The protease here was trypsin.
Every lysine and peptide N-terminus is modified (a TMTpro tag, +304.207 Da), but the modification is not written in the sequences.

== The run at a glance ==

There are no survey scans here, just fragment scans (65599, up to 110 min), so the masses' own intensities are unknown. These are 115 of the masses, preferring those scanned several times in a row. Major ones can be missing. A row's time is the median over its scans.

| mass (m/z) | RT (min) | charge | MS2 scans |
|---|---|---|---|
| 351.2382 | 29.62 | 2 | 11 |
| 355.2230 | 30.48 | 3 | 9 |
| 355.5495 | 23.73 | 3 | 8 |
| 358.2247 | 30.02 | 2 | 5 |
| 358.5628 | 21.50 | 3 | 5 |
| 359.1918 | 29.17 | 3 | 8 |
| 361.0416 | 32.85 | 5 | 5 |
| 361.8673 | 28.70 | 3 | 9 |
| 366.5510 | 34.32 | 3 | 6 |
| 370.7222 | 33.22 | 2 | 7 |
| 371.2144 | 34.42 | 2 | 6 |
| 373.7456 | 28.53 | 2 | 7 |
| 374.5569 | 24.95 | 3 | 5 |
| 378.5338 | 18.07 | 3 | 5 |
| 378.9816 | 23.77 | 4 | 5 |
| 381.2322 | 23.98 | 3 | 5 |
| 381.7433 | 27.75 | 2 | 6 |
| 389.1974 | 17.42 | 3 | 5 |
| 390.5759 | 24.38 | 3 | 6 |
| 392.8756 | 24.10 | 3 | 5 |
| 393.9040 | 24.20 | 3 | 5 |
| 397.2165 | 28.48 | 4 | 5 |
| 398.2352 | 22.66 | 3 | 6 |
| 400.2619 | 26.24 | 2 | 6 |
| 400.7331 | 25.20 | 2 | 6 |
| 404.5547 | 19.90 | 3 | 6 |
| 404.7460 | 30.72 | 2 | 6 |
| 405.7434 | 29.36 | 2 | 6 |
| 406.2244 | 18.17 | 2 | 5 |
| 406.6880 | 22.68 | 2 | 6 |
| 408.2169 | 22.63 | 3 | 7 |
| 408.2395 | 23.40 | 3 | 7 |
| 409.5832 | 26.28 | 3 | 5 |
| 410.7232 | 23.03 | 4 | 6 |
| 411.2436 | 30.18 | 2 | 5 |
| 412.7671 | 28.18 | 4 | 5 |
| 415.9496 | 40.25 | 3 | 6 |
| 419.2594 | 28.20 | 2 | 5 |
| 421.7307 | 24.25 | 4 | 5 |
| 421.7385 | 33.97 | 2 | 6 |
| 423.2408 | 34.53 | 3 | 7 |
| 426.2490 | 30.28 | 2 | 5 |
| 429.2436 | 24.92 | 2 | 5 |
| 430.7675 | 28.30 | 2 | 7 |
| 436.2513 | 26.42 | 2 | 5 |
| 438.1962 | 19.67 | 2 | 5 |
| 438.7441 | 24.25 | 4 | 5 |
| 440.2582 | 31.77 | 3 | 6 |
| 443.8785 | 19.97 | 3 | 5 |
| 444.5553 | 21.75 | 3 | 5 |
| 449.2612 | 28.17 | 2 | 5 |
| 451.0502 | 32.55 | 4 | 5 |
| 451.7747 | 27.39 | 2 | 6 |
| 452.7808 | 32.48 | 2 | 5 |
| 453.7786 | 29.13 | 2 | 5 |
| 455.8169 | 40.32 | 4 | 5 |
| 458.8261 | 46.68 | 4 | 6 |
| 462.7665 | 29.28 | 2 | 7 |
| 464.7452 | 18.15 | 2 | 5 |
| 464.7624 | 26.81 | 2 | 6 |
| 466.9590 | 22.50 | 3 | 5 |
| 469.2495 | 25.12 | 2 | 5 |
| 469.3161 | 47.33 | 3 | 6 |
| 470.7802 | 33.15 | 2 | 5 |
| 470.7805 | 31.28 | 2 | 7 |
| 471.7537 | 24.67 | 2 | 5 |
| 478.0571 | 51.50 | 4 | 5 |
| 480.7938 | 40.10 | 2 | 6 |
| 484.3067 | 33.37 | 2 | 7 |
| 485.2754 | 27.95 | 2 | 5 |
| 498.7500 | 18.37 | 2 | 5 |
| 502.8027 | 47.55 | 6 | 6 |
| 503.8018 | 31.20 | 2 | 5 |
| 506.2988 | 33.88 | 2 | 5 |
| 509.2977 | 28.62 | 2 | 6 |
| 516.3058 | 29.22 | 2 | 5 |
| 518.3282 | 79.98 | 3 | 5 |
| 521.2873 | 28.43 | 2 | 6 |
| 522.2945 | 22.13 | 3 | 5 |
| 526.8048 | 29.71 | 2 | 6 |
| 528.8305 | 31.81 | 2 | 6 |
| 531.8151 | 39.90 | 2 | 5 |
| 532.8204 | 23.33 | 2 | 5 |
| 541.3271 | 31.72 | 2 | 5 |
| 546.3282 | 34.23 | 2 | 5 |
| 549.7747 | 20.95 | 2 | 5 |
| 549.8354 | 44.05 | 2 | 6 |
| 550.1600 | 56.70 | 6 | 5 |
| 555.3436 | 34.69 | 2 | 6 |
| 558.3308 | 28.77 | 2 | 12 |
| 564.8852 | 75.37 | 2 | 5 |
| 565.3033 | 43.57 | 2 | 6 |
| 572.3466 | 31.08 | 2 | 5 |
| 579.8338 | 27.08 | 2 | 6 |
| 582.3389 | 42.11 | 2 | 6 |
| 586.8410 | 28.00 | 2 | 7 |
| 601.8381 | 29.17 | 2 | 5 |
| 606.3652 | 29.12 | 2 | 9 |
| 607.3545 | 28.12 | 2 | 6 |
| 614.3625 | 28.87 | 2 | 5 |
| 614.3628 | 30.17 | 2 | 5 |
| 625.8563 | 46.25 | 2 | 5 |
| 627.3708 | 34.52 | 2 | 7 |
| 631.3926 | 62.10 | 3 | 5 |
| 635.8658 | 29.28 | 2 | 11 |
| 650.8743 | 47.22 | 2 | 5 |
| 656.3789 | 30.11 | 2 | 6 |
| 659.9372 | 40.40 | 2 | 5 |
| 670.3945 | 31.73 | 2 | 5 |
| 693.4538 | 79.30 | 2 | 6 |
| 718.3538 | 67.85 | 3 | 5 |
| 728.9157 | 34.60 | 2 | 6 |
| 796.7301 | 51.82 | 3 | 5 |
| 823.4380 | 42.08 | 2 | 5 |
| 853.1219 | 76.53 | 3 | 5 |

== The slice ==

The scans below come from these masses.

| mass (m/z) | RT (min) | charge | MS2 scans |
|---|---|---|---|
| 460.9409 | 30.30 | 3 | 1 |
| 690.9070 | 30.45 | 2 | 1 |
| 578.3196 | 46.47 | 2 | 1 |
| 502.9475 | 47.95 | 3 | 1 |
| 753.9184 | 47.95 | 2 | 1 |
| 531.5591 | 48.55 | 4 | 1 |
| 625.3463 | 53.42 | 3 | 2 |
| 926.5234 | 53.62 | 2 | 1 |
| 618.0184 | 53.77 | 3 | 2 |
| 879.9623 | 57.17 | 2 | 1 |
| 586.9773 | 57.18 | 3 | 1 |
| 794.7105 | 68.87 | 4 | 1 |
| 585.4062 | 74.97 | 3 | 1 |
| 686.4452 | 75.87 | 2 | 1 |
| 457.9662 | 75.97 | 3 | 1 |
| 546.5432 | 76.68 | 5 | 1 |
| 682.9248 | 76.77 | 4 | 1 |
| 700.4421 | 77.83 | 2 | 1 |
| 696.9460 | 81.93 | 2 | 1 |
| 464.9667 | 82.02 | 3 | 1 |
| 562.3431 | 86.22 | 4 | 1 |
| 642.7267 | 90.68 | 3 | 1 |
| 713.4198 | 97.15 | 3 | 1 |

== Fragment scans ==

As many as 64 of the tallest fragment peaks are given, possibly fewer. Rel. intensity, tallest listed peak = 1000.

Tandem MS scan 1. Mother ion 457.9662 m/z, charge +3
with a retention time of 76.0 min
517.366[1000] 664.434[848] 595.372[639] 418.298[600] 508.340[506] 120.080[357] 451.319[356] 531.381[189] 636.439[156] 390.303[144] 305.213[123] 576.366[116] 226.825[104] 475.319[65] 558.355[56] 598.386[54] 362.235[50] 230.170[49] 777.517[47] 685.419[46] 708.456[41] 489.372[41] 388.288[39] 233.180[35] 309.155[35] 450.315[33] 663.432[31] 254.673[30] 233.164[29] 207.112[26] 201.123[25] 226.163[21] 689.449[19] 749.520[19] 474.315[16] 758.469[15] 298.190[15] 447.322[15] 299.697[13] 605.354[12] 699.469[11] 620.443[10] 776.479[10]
Fragment assignments: y1 451.319 | y1^2 226.163 | y2 508.340 | y2^2 254.673 | y3 595.372 | y3^2 298.190 | y4 708.456 | b1 418.298 | b2 517.366 | b3 664.434 | b4 777.517 | a1 390.303 | a2 489.372 | a3 636.439 | a4 749.520 | internal-IS 201.123 | immonium F 120.080 | cleaved tag 305.213
Plausible peptides:
1. IVFISGK	98%

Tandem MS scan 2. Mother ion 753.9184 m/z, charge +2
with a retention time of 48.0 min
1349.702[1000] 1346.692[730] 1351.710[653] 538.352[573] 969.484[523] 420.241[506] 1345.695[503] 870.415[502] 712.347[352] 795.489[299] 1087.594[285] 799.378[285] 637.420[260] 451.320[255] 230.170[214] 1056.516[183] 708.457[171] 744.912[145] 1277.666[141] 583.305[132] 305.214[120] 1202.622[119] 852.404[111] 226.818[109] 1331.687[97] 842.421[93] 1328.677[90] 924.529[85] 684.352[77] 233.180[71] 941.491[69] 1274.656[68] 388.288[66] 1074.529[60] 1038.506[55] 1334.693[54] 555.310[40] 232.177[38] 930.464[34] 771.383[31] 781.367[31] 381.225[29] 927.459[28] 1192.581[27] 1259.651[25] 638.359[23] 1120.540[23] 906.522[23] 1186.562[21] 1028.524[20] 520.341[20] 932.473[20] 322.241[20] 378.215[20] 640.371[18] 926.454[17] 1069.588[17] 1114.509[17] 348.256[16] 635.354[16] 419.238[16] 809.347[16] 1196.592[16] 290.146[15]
Fragment assignments: y1 451.320 | y2 538.352 | y3 637.420 | y4 708.457 | y5 795.489 | y6 924.529 | y7 1087.594 | b1 420.241 | b2 583.305 | b3 712.347 | b4 799.378 | b5 870.415 | b6 969.484 | b7 1056.516 | y2-H2O 520.341 | y6-H2O 906.522 | y7-H2O 1069.588 | b4-H2O 781.367 | b5-H2O 852.404 | b7-H2O 1038.506 | a2 555.310 | a3 684.352 | a4 771.383 | a5 842.421 | a6 941.491 | a7 1028.524 | p-H2O^2 744.912 | cleaved tag 305.214
Plausible peptides:
1. DYESAVSK	99%

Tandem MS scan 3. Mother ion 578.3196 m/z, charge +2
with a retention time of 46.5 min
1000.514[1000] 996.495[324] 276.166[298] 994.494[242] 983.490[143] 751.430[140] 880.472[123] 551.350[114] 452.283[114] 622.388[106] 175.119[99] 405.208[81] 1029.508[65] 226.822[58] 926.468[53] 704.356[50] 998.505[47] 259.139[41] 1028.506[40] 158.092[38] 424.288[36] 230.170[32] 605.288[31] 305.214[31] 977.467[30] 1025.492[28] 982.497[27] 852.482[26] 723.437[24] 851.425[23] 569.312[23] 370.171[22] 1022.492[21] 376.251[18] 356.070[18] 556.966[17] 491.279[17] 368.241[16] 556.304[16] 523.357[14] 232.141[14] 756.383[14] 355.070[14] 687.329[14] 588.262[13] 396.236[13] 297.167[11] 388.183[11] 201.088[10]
Fragment assignments: y1 175.119 | y2 276.166 | y3 405.208 | y5 605.288 | y6 704.356 | b1 452.283 | b2 551.350 | b3 622.388 | b4 751.430 | b5 880.472 | y1-NH3 158.092 | y2-NH3 259.139 | y3-NH3 388.183 | y5-NH3 588.262 | y6-NH3 687.329 | a1 424.288 | a2 523.357 | a4 723.437 | a5 852.482 | p-H2O^2 569.312 | cleaved tag 305.214
Plausible peptides:
1. FVAEETR	99%

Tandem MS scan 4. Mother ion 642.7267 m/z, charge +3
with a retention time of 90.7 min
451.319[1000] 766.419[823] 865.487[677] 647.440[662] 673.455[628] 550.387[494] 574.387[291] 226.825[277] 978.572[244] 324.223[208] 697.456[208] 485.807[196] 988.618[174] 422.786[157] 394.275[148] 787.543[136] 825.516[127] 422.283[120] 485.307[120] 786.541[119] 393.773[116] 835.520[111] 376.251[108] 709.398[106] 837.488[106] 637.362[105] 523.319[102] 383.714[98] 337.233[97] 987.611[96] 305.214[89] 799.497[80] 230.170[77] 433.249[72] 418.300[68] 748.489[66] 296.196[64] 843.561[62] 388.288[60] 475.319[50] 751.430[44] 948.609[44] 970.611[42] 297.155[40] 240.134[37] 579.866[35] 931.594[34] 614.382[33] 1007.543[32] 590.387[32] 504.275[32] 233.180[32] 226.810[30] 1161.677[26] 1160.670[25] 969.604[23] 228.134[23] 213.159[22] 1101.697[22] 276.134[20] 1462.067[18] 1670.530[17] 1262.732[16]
Fragment assignments: y1 451.319 | y2 550.387 | y3 647.440 | y3^2 324.223 | y4 748.489 | y5 835.520 | y6 948.609 | b1 376.251 | b2 523.319 | b3 709.398 | b4 766.419 | b5 865.487 | b6 978.572 | b8-H2O 1160.670 | a5 837.488 | internal-VL 213.159 | cleaved tag 305.214 | b8-H2O isotope 1161.677
Plausible peptides:
1. AFWGVLISTPVK	99%

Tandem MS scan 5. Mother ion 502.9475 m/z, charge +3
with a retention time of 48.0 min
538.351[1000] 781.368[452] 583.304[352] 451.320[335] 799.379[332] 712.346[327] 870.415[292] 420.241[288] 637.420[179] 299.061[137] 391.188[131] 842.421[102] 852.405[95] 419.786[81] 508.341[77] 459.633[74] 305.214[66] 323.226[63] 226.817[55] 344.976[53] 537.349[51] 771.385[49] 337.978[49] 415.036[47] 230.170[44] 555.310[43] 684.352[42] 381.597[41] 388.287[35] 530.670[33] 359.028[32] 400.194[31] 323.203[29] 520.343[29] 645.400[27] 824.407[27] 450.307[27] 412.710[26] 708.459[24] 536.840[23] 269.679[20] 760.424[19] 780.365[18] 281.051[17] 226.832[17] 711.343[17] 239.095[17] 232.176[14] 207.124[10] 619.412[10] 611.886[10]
The same neutral mass as scan 2, at another charge and at about the same time. Shared peaks include scan 2's b2, b3, b4, b5, y1, y2, y3 and y4.
Fragment assignments: y1 451.320 | y2 538.351 | y2^2 269.679 | y3 637.420 | y4 708.459 | b1 420.241 | b2 583.304 | b3 712.346 | b4 799.379 | b5 870.415 | y2-H2O 520.343 | y3-H2O 619.412 | b4-H2O 781.368 | b5-H2O 852.405 | a2 555.310 | a3 684.352 | a4 771.385 | a5 842.421 | cleaved tag 305.214
Plausible peptides:
1. DYESAVSK	99%

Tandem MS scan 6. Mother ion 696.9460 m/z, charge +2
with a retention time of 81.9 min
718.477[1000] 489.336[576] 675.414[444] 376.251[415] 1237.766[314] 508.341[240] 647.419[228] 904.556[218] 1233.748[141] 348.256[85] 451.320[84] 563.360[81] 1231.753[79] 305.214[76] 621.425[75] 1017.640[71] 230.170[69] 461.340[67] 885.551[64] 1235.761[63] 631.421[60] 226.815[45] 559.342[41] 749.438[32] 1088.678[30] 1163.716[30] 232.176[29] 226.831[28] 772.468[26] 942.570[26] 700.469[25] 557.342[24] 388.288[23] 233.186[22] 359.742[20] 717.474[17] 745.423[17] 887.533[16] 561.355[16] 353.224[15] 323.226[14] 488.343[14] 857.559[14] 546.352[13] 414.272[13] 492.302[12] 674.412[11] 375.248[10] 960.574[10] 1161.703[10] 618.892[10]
Fragment assignments: y1 451.320 | y2 508.341 | y3 621.425 | y4 718.477 | y4^2 359.742 | y5 904.556 | y6 1017.640 | b1 376.251 | b2 489.336 | b3 675.414 | b4 772.468 | b5 885.551 | b6 942.570 | y4-H2O 700.469 | y5-NH3 887.533 | a1 348.256 | a2 461.340 | a3 647.419 | a5 857.559 | cleaved tag 305.214
Plausible peptides:
1. ALWPLGK	99%

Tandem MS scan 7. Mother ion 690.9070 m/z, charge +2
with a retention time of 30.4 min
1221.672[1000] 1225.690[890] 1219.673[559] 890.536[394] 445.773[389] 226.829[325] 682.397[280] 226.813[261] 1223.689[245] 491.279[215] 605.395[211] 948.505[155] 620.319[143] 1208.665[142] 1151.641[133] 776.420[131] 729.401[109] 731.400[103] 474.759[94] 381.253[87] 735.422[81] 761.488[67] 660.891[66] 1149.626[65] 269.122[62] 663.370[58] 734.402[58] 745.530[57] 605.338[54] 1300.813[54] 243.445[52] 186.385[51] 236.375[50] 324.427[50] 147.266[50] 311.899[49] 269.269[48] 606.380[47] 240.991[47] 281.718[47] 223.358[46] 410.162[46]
Fragment assignments: y3 605.395 | y4 761.488 | y4^2 381.253 | y5 890.536 | y5^2 445.773 | b2 491.279 | b3 620.319 | b4 776.420 | p-NH3^2 682.397
Plausible peptides:
1. ADERPGK	70%

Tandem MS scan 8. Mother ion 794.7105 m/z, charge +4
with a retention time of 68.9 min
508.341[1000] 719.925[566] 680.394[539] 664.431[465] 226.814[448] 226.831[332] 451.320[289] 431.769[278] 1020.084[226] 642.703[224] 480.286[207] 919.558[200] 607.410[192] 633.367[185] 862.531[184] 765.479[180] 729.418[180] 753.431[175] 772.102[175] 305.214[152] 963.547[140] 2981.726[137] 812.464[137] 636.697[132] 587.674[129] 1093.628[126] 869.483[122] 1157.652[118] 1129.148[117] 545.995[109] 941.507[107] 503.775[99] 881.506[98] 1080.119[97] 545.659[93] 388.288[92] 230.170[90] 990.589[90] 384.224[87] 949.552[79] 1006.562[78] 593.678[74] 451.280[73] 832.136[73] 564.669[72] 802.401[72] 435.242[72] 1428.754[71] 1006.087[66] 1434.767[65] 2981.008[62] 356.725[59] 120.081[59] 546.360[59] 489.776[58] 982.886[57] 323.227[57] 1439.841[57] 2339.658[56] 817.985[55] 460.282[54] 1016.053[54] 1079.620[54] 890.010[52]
Fragment assignments: y1 451.320 | y2 508.341 | y3 607.410 | y4 664.431 | y5 765.479 | y6 862.531 | y6^2 431.769 | y7 919.558 | y7^2 460.282 | y8 990.589 | b3 546.360 | b6 869.483 | b6^2 435.242 | b7^2 503.775 | b8^2 719.925 | b8^3 480.286 | b10^2 817.985 | b10^3 545.659 | b11^3 564.669 | b12^2 890.010 | b12^3 593.678 | b13^2 963.547 | b13^3 642.703 | b14^2 1020.084 | b14^3 680.394 | b15^2 1093.628 | b15^3 729.418 | b16^2 1129.148 | b17^2 1157.652 | b17^3 772.102 | y7-H2O^2 451.280 | y14-NH3^2 812.464 | b12-NH3^2 881.506 | immonium F 120.081 | cleaved tag 305.214 | b10^3 isotope 545.995
Plausible peptides:
1. AGLGHEHKPVGSFLFAGPTGVGK	99%

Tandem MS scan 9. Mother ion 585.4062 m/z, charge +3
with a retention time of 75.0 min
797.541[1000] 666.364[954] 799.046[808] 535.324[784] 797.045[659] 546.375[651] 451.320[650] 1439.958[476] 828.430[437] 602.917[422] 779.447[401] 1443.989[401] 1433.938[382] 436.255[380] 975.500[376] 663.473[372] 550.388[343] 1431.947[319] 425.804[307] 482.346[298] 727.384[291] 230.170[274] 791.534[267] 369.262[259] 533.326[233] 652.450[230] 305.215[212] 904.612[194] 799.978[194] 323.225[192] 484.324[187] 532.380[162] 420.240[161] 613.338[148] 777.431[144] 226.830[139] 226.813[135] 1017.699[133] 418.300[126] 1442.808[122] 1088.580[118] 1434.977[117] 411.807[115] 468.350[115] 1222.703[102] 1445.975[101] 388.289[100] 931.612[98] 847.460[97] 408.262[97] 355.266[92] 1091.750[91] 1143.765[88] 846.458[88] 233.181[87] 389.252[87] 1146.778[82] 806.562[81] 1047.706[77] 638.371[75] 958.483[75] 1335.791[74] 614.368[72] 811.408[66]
Fragment assignments: y1 451.320 | y2 550.388 | y3 663.473 | y4 791.534 | y5 904.612 | y6 1017.699 | b1^2 369.262 | b2^2 425.804 | b3^2 482.346 | b4 1091.750 | b4^2 546.375 | b5^2 602.917 | b6^2 652.450 | y2-H2O 532.380 | cleaved tag 305.215
Plausible peptides:
1. KLLQLVK	99%
Probable co-eluting peptide: MVMLFTNSHTIR [z=3] - y3 389.252 | b2 535.324 | y5 613.338 | b3 666.364 | y6 727.384 | b4 779.447 | y7 828.430 | y8 975.500 | y9 1088.580

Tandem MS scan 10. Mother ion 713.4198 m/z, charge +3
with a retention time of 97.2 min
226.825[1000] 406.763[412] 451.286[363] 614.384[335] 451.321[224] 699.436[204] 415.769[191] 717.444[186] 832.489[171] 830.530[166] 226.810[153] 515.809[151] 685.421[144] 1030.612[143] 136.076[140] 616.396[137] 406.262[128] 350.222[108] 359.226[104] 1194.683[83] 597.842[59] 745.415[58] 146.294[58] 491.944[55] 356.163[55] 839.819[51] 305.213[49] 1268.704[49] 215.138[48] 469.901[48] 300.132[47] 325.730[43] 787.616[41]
Fragment assignments: y1 451.321 | y2 614.384 | y3 685.421 | y4 832.489 | b1 406.262 | b3 616.396 | b4 717.444 | b5 830.530 | b7 1030.612 | b4-H2O 699.436 | immonium Y 136.076 | cleaved tag 305.213
Plausible peptides:
1. TPLTLAEYLFAYK	99%

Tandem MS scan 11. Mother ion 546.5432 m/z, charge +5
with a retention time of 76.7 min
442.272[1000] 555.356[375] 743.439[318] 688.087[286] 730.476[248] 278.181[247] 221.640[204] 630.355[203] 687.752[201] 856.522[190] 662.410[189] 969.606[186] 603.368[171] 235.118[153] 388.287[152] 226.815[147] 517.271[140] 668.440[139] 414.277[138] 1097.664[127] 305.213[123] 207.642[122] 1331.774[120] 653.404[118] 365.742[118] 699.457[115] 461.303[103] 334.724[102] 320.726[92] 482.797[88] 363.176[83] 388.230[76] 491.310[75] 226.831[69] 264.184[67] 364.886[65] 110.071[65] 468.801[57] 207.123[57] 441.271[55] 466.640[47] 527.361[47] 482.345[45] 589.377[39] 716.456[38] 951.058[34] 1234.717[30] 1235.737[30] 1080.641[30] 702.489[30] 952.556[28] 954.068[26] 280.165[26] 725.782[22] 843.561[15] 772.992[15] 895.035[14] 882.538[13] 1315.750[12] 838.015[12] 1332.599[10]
Fragment assignments: y3 388.230 | y4 517.271 | y5 630.355 | y6 743.439 | y7 856.522 | y8 969.606 | y9 1097.664 | y10 1234.717 | y11 1331.774 | y12^2 882.538 | y15^3 687.752 | b1 442.272 | b1^2 221.640 | b2 555.356 | b2^2 278.181 | b3 668.440 | b3^2 334.724 | b7^2 699.457 | b7^3 466.640 | y9-NH3 1080.641 | a1 414.277 | a2 527.361 | internal-PH-CO 207.123 | internal-PH 235.118 | internal-PHQ 363.176 | internal-PSLK 730.476 | immonium H 110.071 | cleaved tag 305.213 | y15^3 isotope 688.087
Plausible peptides:
1. HLLPSLKPHQLILLENVR	99%

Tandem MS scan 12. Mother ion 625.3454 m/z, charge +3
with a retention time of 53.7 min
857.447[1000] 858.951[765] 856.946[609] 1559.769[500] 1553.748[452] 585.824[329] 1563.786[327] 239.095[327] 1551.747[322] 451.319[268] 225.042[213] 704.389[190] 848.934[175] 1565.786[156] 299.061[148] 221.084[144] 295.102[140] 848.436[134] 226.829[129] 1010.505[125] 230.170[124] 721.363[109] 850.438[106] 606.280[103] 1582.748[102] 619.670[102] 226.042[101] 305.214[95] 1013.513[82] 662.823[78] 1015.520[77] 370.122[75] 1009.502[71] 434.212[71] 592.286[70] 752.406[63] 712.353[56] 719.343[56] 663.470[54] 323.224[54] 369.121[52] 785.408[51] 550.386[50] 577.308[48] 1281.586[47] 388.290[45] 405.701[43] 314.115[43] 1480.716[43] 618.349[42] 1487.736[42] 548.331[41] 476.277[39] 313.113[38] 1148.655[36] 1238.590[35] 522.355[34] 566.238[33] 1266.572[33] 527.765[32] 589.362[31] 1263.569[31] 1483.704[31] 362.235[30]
Fragment assignments: y1 451.319 | y2 550.386 | y3 663.470 | y7^2 585.824 | b1 362.235 | b2 476.277 | b3 589.362 | b4 704.389 | y7-NH3^2 577.308 | p-NH3^3 619.670 | cleaved tag 305.214
Plausible peptides:
1. GNLDNNQELVK and a sodium ion in place of a proton (+21.982 Da), position not fixed by the fragments	40%

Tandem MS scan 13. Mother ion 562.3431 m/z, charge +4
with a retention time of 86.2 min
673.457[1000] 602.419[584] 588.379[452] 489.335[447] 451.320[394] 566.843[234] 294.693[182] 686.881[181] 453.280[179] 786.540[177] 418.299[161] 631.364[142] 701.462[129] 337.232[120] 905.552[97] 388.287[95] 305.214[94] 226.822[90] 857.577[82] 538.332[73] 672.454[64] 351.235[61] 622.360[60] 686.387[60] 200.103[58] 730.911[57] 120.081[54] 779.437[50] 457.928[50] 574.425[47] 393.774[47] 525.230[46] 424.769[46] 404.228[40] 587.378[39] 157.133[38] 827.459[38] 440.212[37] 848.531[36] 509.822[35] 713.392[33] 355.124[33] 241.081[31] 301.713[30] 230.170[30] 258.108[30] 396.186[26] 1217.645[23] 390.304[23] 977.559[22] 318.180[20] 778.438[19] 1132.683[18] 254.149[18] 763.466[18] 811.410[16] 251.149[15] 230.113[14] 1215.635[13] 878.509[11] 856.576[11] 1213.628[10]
Fragment assignments: y1 451.320 | y2 588.379 | y2^2 294.693 | y3 701.462 | y3^2 351.235 | y4 848.531 | y4^2 424.769 | y5 905.552 | y5^2 453.280 | y6^2 509.822 | y7^2 538.332 | y8 1132.683 | y8^2 566.843 | y9^2 631.364 | y11^2 730.911 | b1 418.299 | b2 489.335 | b3 602.419 | b4 673.457 | b5 786.540 | b6 857.577 | y9-H2O^2 622.360 | y10-H2O^2 686.387 | y10-NH3^2 686.881 | a1 390.304 | a3 574.425 | internal-AQ 200.103 | internal-QE-CO 230.113 | internal-IH 251.149 | internal-QE 258.108 | internal-IGF 318.180 | immonium F 120.081 | cleaved tag 305.214
Plausible peptides:
1. LAIALAQEGGIGFIHK	99%

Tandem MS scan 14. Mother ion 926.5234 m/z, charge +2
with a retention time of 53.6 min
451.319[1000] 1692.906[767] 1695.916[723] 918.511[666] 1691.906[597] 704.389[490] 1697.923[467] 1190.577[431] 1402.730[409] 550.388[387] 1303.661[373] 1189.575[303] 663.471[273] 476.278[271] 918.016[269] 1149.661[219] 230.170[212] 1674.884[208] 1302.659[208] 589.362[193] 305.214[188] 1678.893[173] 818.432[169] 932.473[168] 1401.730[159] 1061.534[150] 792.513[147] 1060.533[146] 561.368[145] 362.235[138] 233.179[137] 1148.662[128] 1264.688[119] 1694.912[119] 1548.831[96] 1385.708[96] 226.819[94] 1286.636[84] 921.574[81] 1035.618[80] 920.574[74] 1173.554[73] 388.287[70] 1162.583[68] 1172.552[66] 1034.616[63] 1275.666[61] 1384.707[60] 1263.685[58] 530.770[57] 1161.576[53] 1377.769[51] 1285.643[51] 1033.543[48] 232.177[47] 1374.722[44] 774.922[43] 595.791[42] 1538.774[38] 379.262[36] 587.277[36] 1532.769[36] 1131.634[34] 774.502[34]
Fragment assignments: y1 451.319 | y2 550.388 | y3 663.471 | y4 792.513 | y5 920.574 | y6 1034.616 | y7 1148.662 | y8 1263.685 | b1 362.235 | b2 476.278 | b3 589.362 | b4 704.389 | b5 818.432 | b6 932.473 | b7 1060.533 | b8 1189.575 | b9 1302.659 | b10 1401.730 | y4-H2O 774.502 | y7-NH3 1131.634 | b8-NH3 1172.552 | b9-NH3 1285.643 | b10-NH3 1384.707 | a3 561.368 | a8 1161.576 | p-NH3^2 918.016 | cleaved tag 305.214 | y5 isotope 921.574 | y6 isotope 1035.618 | b7 isotope 1061.534 | a8 isotope 1162.583 | b8-NH3 isotope 1173.554 | b8 isotope 1190.577 | b10-NH3 isotope 1385.708
Plausible peptides:
1. GNLDNNQELVK	99%

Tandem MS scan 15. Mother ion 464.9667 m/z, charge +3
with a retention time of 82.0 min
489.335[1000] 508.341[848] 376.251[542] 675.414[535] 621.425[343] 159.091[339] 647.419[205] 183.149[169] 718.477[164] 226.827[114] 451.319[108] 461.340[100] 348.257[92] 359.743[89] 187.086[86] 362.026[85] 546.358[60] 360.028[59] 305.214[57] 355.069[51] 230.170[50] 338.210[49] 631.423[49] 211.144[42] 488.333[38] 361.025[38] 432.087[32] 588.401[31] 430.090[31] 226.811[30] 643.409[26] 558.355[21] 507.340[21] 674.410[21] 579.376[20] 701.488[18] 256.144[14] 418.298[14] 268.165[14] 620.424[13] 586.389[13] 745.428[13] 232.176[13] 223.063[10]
Same neutral mass as scan 6, at another charge and at about the same time. Recurring here: that scan's b1, b2, b3, y1, y2, y3, y4 and y4^2.
Fragment assignments: y1 451.319 | y2 508.341 | y3 621.425 | y4 718.477 | y4^2 359.743 | b1 376.251 | b2 489.335 | b3 675.414 | a1 348.257 | a2 461.340 | a3 647.419 | internal-PL-CO 183.149 | internal-PL 211.144 | internal-PLG 268.165 | immonium W 159.091 | cleaved tag 305.214
Plausible peptides:
1. ALWPLGK	98%

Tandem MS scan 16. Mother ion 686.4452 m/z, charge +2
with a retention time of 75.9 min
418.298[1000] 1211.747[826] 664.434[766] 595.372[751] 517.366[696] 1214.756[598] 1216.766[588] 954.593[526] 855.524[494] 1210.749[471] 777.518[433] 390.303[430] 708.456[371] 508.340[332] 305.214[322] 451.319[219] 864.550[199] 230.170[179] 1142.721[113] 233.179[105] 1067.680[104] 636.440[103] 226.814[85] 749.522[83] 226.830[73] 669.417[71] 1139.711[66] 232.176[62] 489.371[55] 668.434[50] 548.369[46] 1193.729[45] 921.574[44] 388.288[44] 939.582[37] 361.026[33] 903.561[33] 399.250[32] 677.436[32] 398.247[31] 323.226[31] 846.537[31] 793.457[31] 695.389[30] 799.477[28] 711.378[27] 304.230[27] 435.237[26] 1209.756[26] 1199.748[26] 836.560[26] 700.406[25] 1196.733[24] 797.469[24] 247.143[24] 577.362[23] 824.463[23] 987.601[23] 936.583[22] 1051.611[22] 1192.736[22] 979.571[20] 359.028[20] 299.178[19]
The same neutral mass as scan 1, at another charge and at about the same time. The peaks in common include that scan's b1, b2, b3, b4, y1, y2, y3 and y4.
Fragment assignments: y1 451.319 | y2 508.340 | y3 595.372 | y4 708.456 | y5 855.524 | y6 954.593 | b1 418.298 | b2 517.366 | b3 664.434 | b4 777.518 | b5 864.550 | b6 921.574 | y3-H2O 577.362 | y6-H2O 936.583 | b5-H2O 846.537 | b6-H2O 903.561 | a1 390.303 | a2 489.371 | a3 636.440 | a4 749.522 | a5 836.560 | p-H2O^2 677.436 | internal-VF 247.143 | cleaved tag 305.214
Plausible peptides:
1. IVFISGK	99%

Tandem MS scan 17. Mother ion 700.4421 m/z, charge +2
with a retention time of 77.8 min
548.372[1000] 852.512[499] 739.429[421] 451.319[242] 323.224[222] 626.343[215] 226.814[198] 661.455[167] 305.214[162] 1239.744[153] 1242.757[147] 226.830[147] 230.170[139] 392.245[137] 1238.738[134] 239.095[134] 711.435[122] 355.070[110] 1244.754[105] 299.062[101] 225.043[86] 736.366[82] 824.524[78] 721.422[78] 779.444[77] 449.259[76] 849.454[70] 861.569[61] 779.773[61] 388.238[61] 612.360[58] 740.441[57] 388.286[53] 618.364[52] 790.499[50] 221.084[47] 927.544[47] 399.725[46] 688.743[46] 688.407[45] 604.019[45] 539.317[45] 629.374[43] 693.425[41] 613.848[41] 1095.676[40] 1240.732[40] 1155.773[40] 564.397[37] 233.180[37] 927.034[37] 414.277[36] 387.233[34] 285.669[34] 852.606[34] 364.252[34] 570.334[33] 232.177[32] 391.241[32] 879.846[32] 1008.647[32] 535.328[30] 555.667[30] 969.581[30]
Fragment assignments: y1 451.319 | y2 548.372 | y3 661.455 | y5 861.569 | y6 1008.647 | b1 392.245 | b2 539.317 | b3 626.343 | b4 739.429 | b5 852.512 | b4-H2O 721.422 | a1 364.252 | a4 711.435 | cleaved tag 305.214
Plausible peptides:
1. SFSLLPK	99%

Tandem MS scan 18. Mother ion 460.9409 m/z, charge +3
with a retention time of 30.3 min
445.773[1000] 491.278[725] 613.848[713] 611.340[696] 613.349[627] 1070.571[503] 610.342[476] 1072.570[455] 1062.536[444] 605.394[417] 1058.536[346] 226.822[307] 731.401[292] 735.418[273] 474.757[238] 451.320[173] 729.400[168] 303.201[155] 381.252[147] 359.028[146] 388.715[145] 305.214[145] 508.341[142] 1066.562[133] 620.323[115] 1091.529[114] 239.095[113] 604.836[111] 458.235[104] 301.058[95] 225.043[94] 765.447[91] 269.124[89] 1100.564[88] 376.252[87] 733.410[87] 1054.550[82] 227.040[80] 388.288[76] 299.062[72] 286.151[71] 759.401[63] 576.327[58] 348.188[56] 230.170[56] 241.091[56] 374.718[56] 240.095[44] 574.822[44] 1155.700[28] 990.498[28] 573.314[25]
Fragment assignments: y1 451.320 | y2 508.341 | y3 605.394 | y3^2 303.201 | y4^2 381.252 | y5^2 445.773 | b1 376.252 | b2 491.278 | b3 620.323 | b4^2 388.715 | b4-NH3 759.401 | cleaved tag 305.214
Plausible peptides:
1. ADERPGK	99%

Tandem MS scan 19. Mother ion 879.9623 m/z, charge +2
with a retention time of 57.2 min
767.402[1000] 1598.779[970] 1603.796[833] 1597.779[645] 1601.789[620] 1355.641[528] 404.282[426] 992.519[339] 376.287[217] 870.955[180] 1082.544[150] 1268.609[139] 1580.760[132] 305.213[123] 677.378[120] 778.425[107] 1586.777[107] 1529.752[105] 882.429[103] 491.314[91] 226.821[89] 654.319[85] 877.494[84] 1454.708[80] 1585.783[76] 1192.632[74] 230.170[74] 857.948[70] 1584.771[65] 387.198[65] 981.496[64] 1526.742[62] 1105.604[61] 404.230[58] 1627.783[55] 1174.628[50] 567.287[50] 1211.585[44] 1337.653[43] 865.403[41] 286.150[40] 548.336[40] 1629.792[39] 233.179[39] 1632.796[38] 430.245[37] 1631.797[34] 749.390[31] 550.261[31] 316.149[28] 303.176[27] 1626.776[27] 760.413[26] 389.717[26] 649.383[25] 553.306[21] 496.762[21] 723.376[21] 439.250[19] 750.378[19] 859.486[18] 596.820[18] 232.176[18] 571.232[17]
Fragment assignments: y3 303.176 | y5 567.287 | y6 654.319 | y7 767.402 | y8 882.429 | y9 981.496 | y10 1082.544 | y11 1211.585 | y12 1268.609 | y13 1355.641 | b1 404.282 | b2 491.314 | b3 548.336 | b4 677.378 | b5 778.425 | b6 877.494 | b7 992.519 | b8 1105.604 | b9 1192.632 | y3-NH3 286.150 | y4-NH3 387.198 | y5-NH3 550.261 | y7-H2O 749.390 | y7-NH3 750.378 | y8-NH3 865.403 | b5-H2O 760.413 | b6-H2O 859.486 | b9-H2O 1174.628 | a1 376.287 | a4 649.383 | p-H2O^2 870.955 | internal-TVD 316.149 | cleaved tag 305.213
Plausible peptides:
1. VSGETVDLSYTGAR	99%

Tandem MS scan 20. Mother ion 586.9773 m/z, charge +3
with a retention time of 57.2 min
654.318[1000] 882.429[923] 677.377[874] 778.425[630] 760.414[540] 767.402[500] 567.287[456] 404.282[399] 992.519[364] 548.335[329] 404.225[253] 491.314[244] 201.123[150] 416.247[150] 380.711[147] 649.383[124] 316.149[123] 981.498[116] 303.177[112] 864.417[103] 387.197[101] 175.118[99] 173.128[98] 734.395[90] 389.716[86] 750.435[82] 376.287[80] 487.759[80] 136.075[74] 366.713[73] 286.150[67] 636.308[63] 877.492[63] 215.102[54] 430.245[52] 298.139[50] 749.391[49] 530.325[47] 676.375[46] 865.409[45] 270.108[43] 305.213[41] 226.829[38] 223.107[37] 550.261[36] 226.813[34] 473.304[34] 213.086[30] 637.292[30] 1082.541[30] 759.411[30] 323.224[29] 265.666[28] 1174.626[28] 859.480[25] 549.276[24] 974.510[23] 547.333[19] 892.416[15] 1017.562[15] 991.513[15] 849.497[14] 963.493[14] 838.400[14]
Same neutral mass as scan 19, in a different charge state and at about the same time. Recurring here: that scan's b7, y3, y5, y6, y7, y8, y9 and y10.
Fragment assignments: y1 175.118 | y3 303.177 | y4 404.225 | y5 567.287 | y6 654.318 | y7 767.402 | y8 882.429 | y9 981.498 | y10 1082.541 | b1 404.282 | b2 491.314 | b3 548.335 | b4 677.377 | b5 778.425 | b6 877.492 | b7 992.519 | y3-NH3 286.150 | y4-NH3 387.197 | y5-H2O 549.276 | y5-NH3 550.261 | y6-H2O 636.308 | y6-NH3 637.292 | y7-H2O 749.391 | y8-H2O 864.417 | y8-NH3 865.409 | y9-H2O 963.493 | b2-H2O 473.304 | b3-H2O 530.325 | b5-H2O 760.414 | b6-H2O 859.480 | b7-H2O 974.510 | b9-H2O 1174.626 | a1 376.287 | a4 649.383 | a5 750.435 | a6 849.497 | internal-TV-CO 173.128 | internal-TV 201.123 | internal-VD 215.102 | internal-TVD-H2O 298.139 | internal-TVD 316.149 | immonium Y 136.075 | cleaved tag 305.213
Plausible peptides:
1. VSGETVDLSYTGAR	99%

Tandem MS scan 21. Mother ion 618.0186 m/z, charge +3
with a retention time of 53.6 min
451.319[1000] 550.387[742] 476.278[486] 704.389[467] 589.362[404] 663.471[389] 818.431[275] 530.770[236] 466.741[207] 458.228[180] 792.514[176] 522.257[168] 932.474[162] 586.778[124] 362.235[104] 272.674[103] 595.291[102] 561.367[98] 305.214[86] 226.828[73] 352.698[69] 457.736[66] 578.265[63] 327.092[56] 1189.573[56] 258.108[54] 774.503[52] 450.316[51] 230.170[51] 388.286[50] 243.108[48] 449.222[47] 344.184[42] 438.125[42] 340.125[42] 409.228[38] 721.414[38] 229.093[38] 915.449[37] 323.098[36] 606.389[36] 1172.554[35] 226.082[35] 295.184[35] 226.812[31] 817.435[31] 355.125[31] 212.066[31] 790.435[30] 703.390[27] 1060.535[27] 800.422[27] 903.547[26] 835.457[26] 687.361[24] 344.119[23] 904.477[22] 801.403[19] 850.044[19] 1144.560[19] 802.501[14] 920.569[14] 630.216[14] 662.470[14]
Same neutral mass as scan 14, at another charge and at about the same time. Recurring here: scan 14's b6, b7, b8, y1, y2, y3, y4 and y5.
Fragment assignments: y1 451.319 | y2 550.387 | y3 663.471 | y4 792.514 | y5 920.569 | b1 362.235 | b2 476.278 | b3 589.362 | b4 704.389 | b5 818.431 | b6 932.474 | b7 1060.535 | b8 1189.573 | y4-H2O 774.503 | y5-NH3 903.547 | b4-NH3 687.361 | b5-H2O 800.422 | b5-NH3 801.403 | b6-NH3 915.449 | b8-NH3 1172.554 | a3 561.367 | a5 790.435 | a6 904.477 | internal-NN 229.093 | internal-NQ 243.108 | internal-QE 258.108 | internal-DNN 344.119 | cleaved tag 305.214
Plausible peptides:
1. GNLDNNQELVK	99%

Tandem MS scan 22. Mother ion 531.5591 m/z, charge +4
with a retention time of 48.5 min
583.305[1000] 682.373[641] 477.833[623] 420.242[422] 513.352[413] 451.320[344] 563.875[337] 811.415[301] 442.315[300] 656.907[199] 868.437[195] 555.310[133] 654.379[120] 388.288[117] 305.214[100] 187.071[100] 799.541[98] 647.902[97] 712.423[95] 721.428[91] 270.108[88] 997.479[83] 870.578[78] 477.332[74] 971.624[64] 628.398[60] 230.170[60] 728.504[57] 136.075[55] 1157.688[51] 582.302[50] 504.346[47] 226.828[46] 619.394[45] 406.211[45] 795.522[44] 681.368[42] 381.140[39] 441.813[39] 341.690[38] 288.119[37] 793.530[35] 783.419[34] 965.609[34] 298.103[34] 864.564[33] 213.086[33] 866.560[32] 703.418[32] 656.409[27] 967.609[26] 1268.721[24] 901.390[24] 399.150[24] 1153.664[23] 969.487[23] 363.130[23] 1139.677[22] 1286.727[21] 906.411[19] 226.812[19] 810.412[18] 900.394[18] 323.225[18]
Fragment assignments: y1 451.320 | y2^2 442.315 | y3^2 477.833 | y4^2 513.352 | y5^2 563.875 | y6^2 628.398 | y7^2 656.907 | y8^2 721.428 | b1 420.242 | b2 583.305 | b3 682.373 | b4 811.415 | b5 868.437 | b6 997.479 | y6-H2O^2 619.394 | y7-H2O^2 647.902 | y8-H2O^2 712.423 | a2 555.310 | a3 654.379 | a4 783.419 | a6 969.487 | internal-EG 187.071 | internal-GET-H2O 270.108 | internal-GET 288.119 | internal-AK 504.346 | immonium Y 136.075 | cleaved tag 305.214
Plausible peptides:
1. DYVEGETAAKK	99%

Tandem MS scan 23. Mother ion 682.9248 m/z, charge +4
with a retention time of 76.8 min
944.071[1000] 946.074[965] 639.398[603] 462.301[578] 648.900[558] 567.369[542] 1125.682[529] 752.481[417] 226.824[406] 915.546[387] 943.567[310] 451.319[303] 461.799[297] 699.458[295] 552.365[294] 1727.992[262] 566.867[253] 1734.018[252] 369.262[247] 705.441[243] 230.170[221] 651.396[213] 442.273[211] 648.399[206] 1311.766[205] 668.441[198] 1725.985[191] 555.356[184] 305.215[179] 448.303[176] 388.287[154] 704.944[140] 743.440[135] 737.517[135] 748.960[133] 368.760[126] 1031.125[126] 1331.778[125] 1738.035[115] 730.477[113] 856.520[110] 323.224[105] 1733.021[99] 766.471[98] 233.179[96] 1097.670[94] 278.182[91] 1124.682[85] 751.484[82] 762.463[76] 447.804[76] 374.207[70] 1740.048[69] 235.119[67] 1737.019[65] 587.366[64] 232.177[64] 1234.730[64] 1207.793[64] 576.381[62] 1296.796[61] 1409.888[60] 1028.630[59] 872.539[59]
Same neutral mass as scan 11, in a different charge state and at about the same time. Shared peaks include that scan's b2^2, b3, b7^2, y6, y7, y9, y10 and y11.
Fragment assignments: y6 743.440 | y7 856.520 | y9 1097.670 | y10 1234.730 | y11 1331.778 | y15^2 1031.125 | b1 442.273 | b2 555.356 | b2^2 278.182 | b3 668.441 | b7^2 699.458 | b10^3 587.366 | cleaved tag 305.215
Plausible peptides:
1. HLLPSLKPHQLILLENVR	90%
Probable co-eluting peptide: KWPLYLSTK [z=3] - y1 451.319 | y2 552.365 | y3 639.398 | y4 752.481 | y5 915.546 | y6 1028.630 | y7 1125.682 | b5 1296.796 | y8 1311.766

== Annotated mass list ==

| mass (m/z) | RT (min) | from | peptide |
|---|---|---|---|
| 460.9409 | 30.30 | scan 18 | ADERPGK |
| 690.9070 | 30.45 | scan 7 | ADERPGK (uncertain) |
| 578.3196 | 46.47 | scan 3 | FVAEETR |
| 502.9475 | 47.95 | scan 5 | DYESAVSK |
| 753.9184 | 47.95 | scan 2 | DYESAVSK |
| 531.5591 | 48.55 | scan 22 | DYVEGETAAKK |
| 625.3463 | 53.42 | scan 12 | GNLDNNQELVK + a sodium ion in place of a proton (+21.982 Da) (site open) (only a guess) |
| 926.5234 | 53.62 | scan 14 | GNLDNNQELVK |
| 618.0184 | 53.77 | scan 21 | GNLDNNQELVK |
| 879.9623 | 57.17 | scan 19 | VSGETVDLSYTGAR |
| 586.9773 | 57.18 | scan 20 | VSGETVDLSYTGAR |
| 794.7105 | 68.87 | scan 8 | AGLGHEHKPVGSFLFAGPTGVGK |
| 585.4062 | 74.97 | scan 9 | KLLQLVK |
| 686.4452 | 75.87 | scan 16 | IVFISGK |
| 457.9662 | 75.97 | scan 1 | IVFISGK |
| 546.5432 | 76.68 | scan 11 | HLLPSLKPHQLILLENVR |
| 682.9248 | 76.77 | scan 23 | HLLPSLKPHQLILLENVR |
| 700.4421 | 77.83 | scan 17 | SFSLLPK |
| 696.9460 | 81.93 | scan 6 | ALWPLGK |
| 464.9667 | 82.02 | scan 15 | ALWPLGK |
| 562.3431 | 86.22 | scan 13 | LAIALAQEGGIGFIHK |
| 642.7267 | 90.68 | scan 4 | AFWGVLISTPVK |
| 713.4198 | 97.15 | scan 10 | TPLTLAEYLFAYK |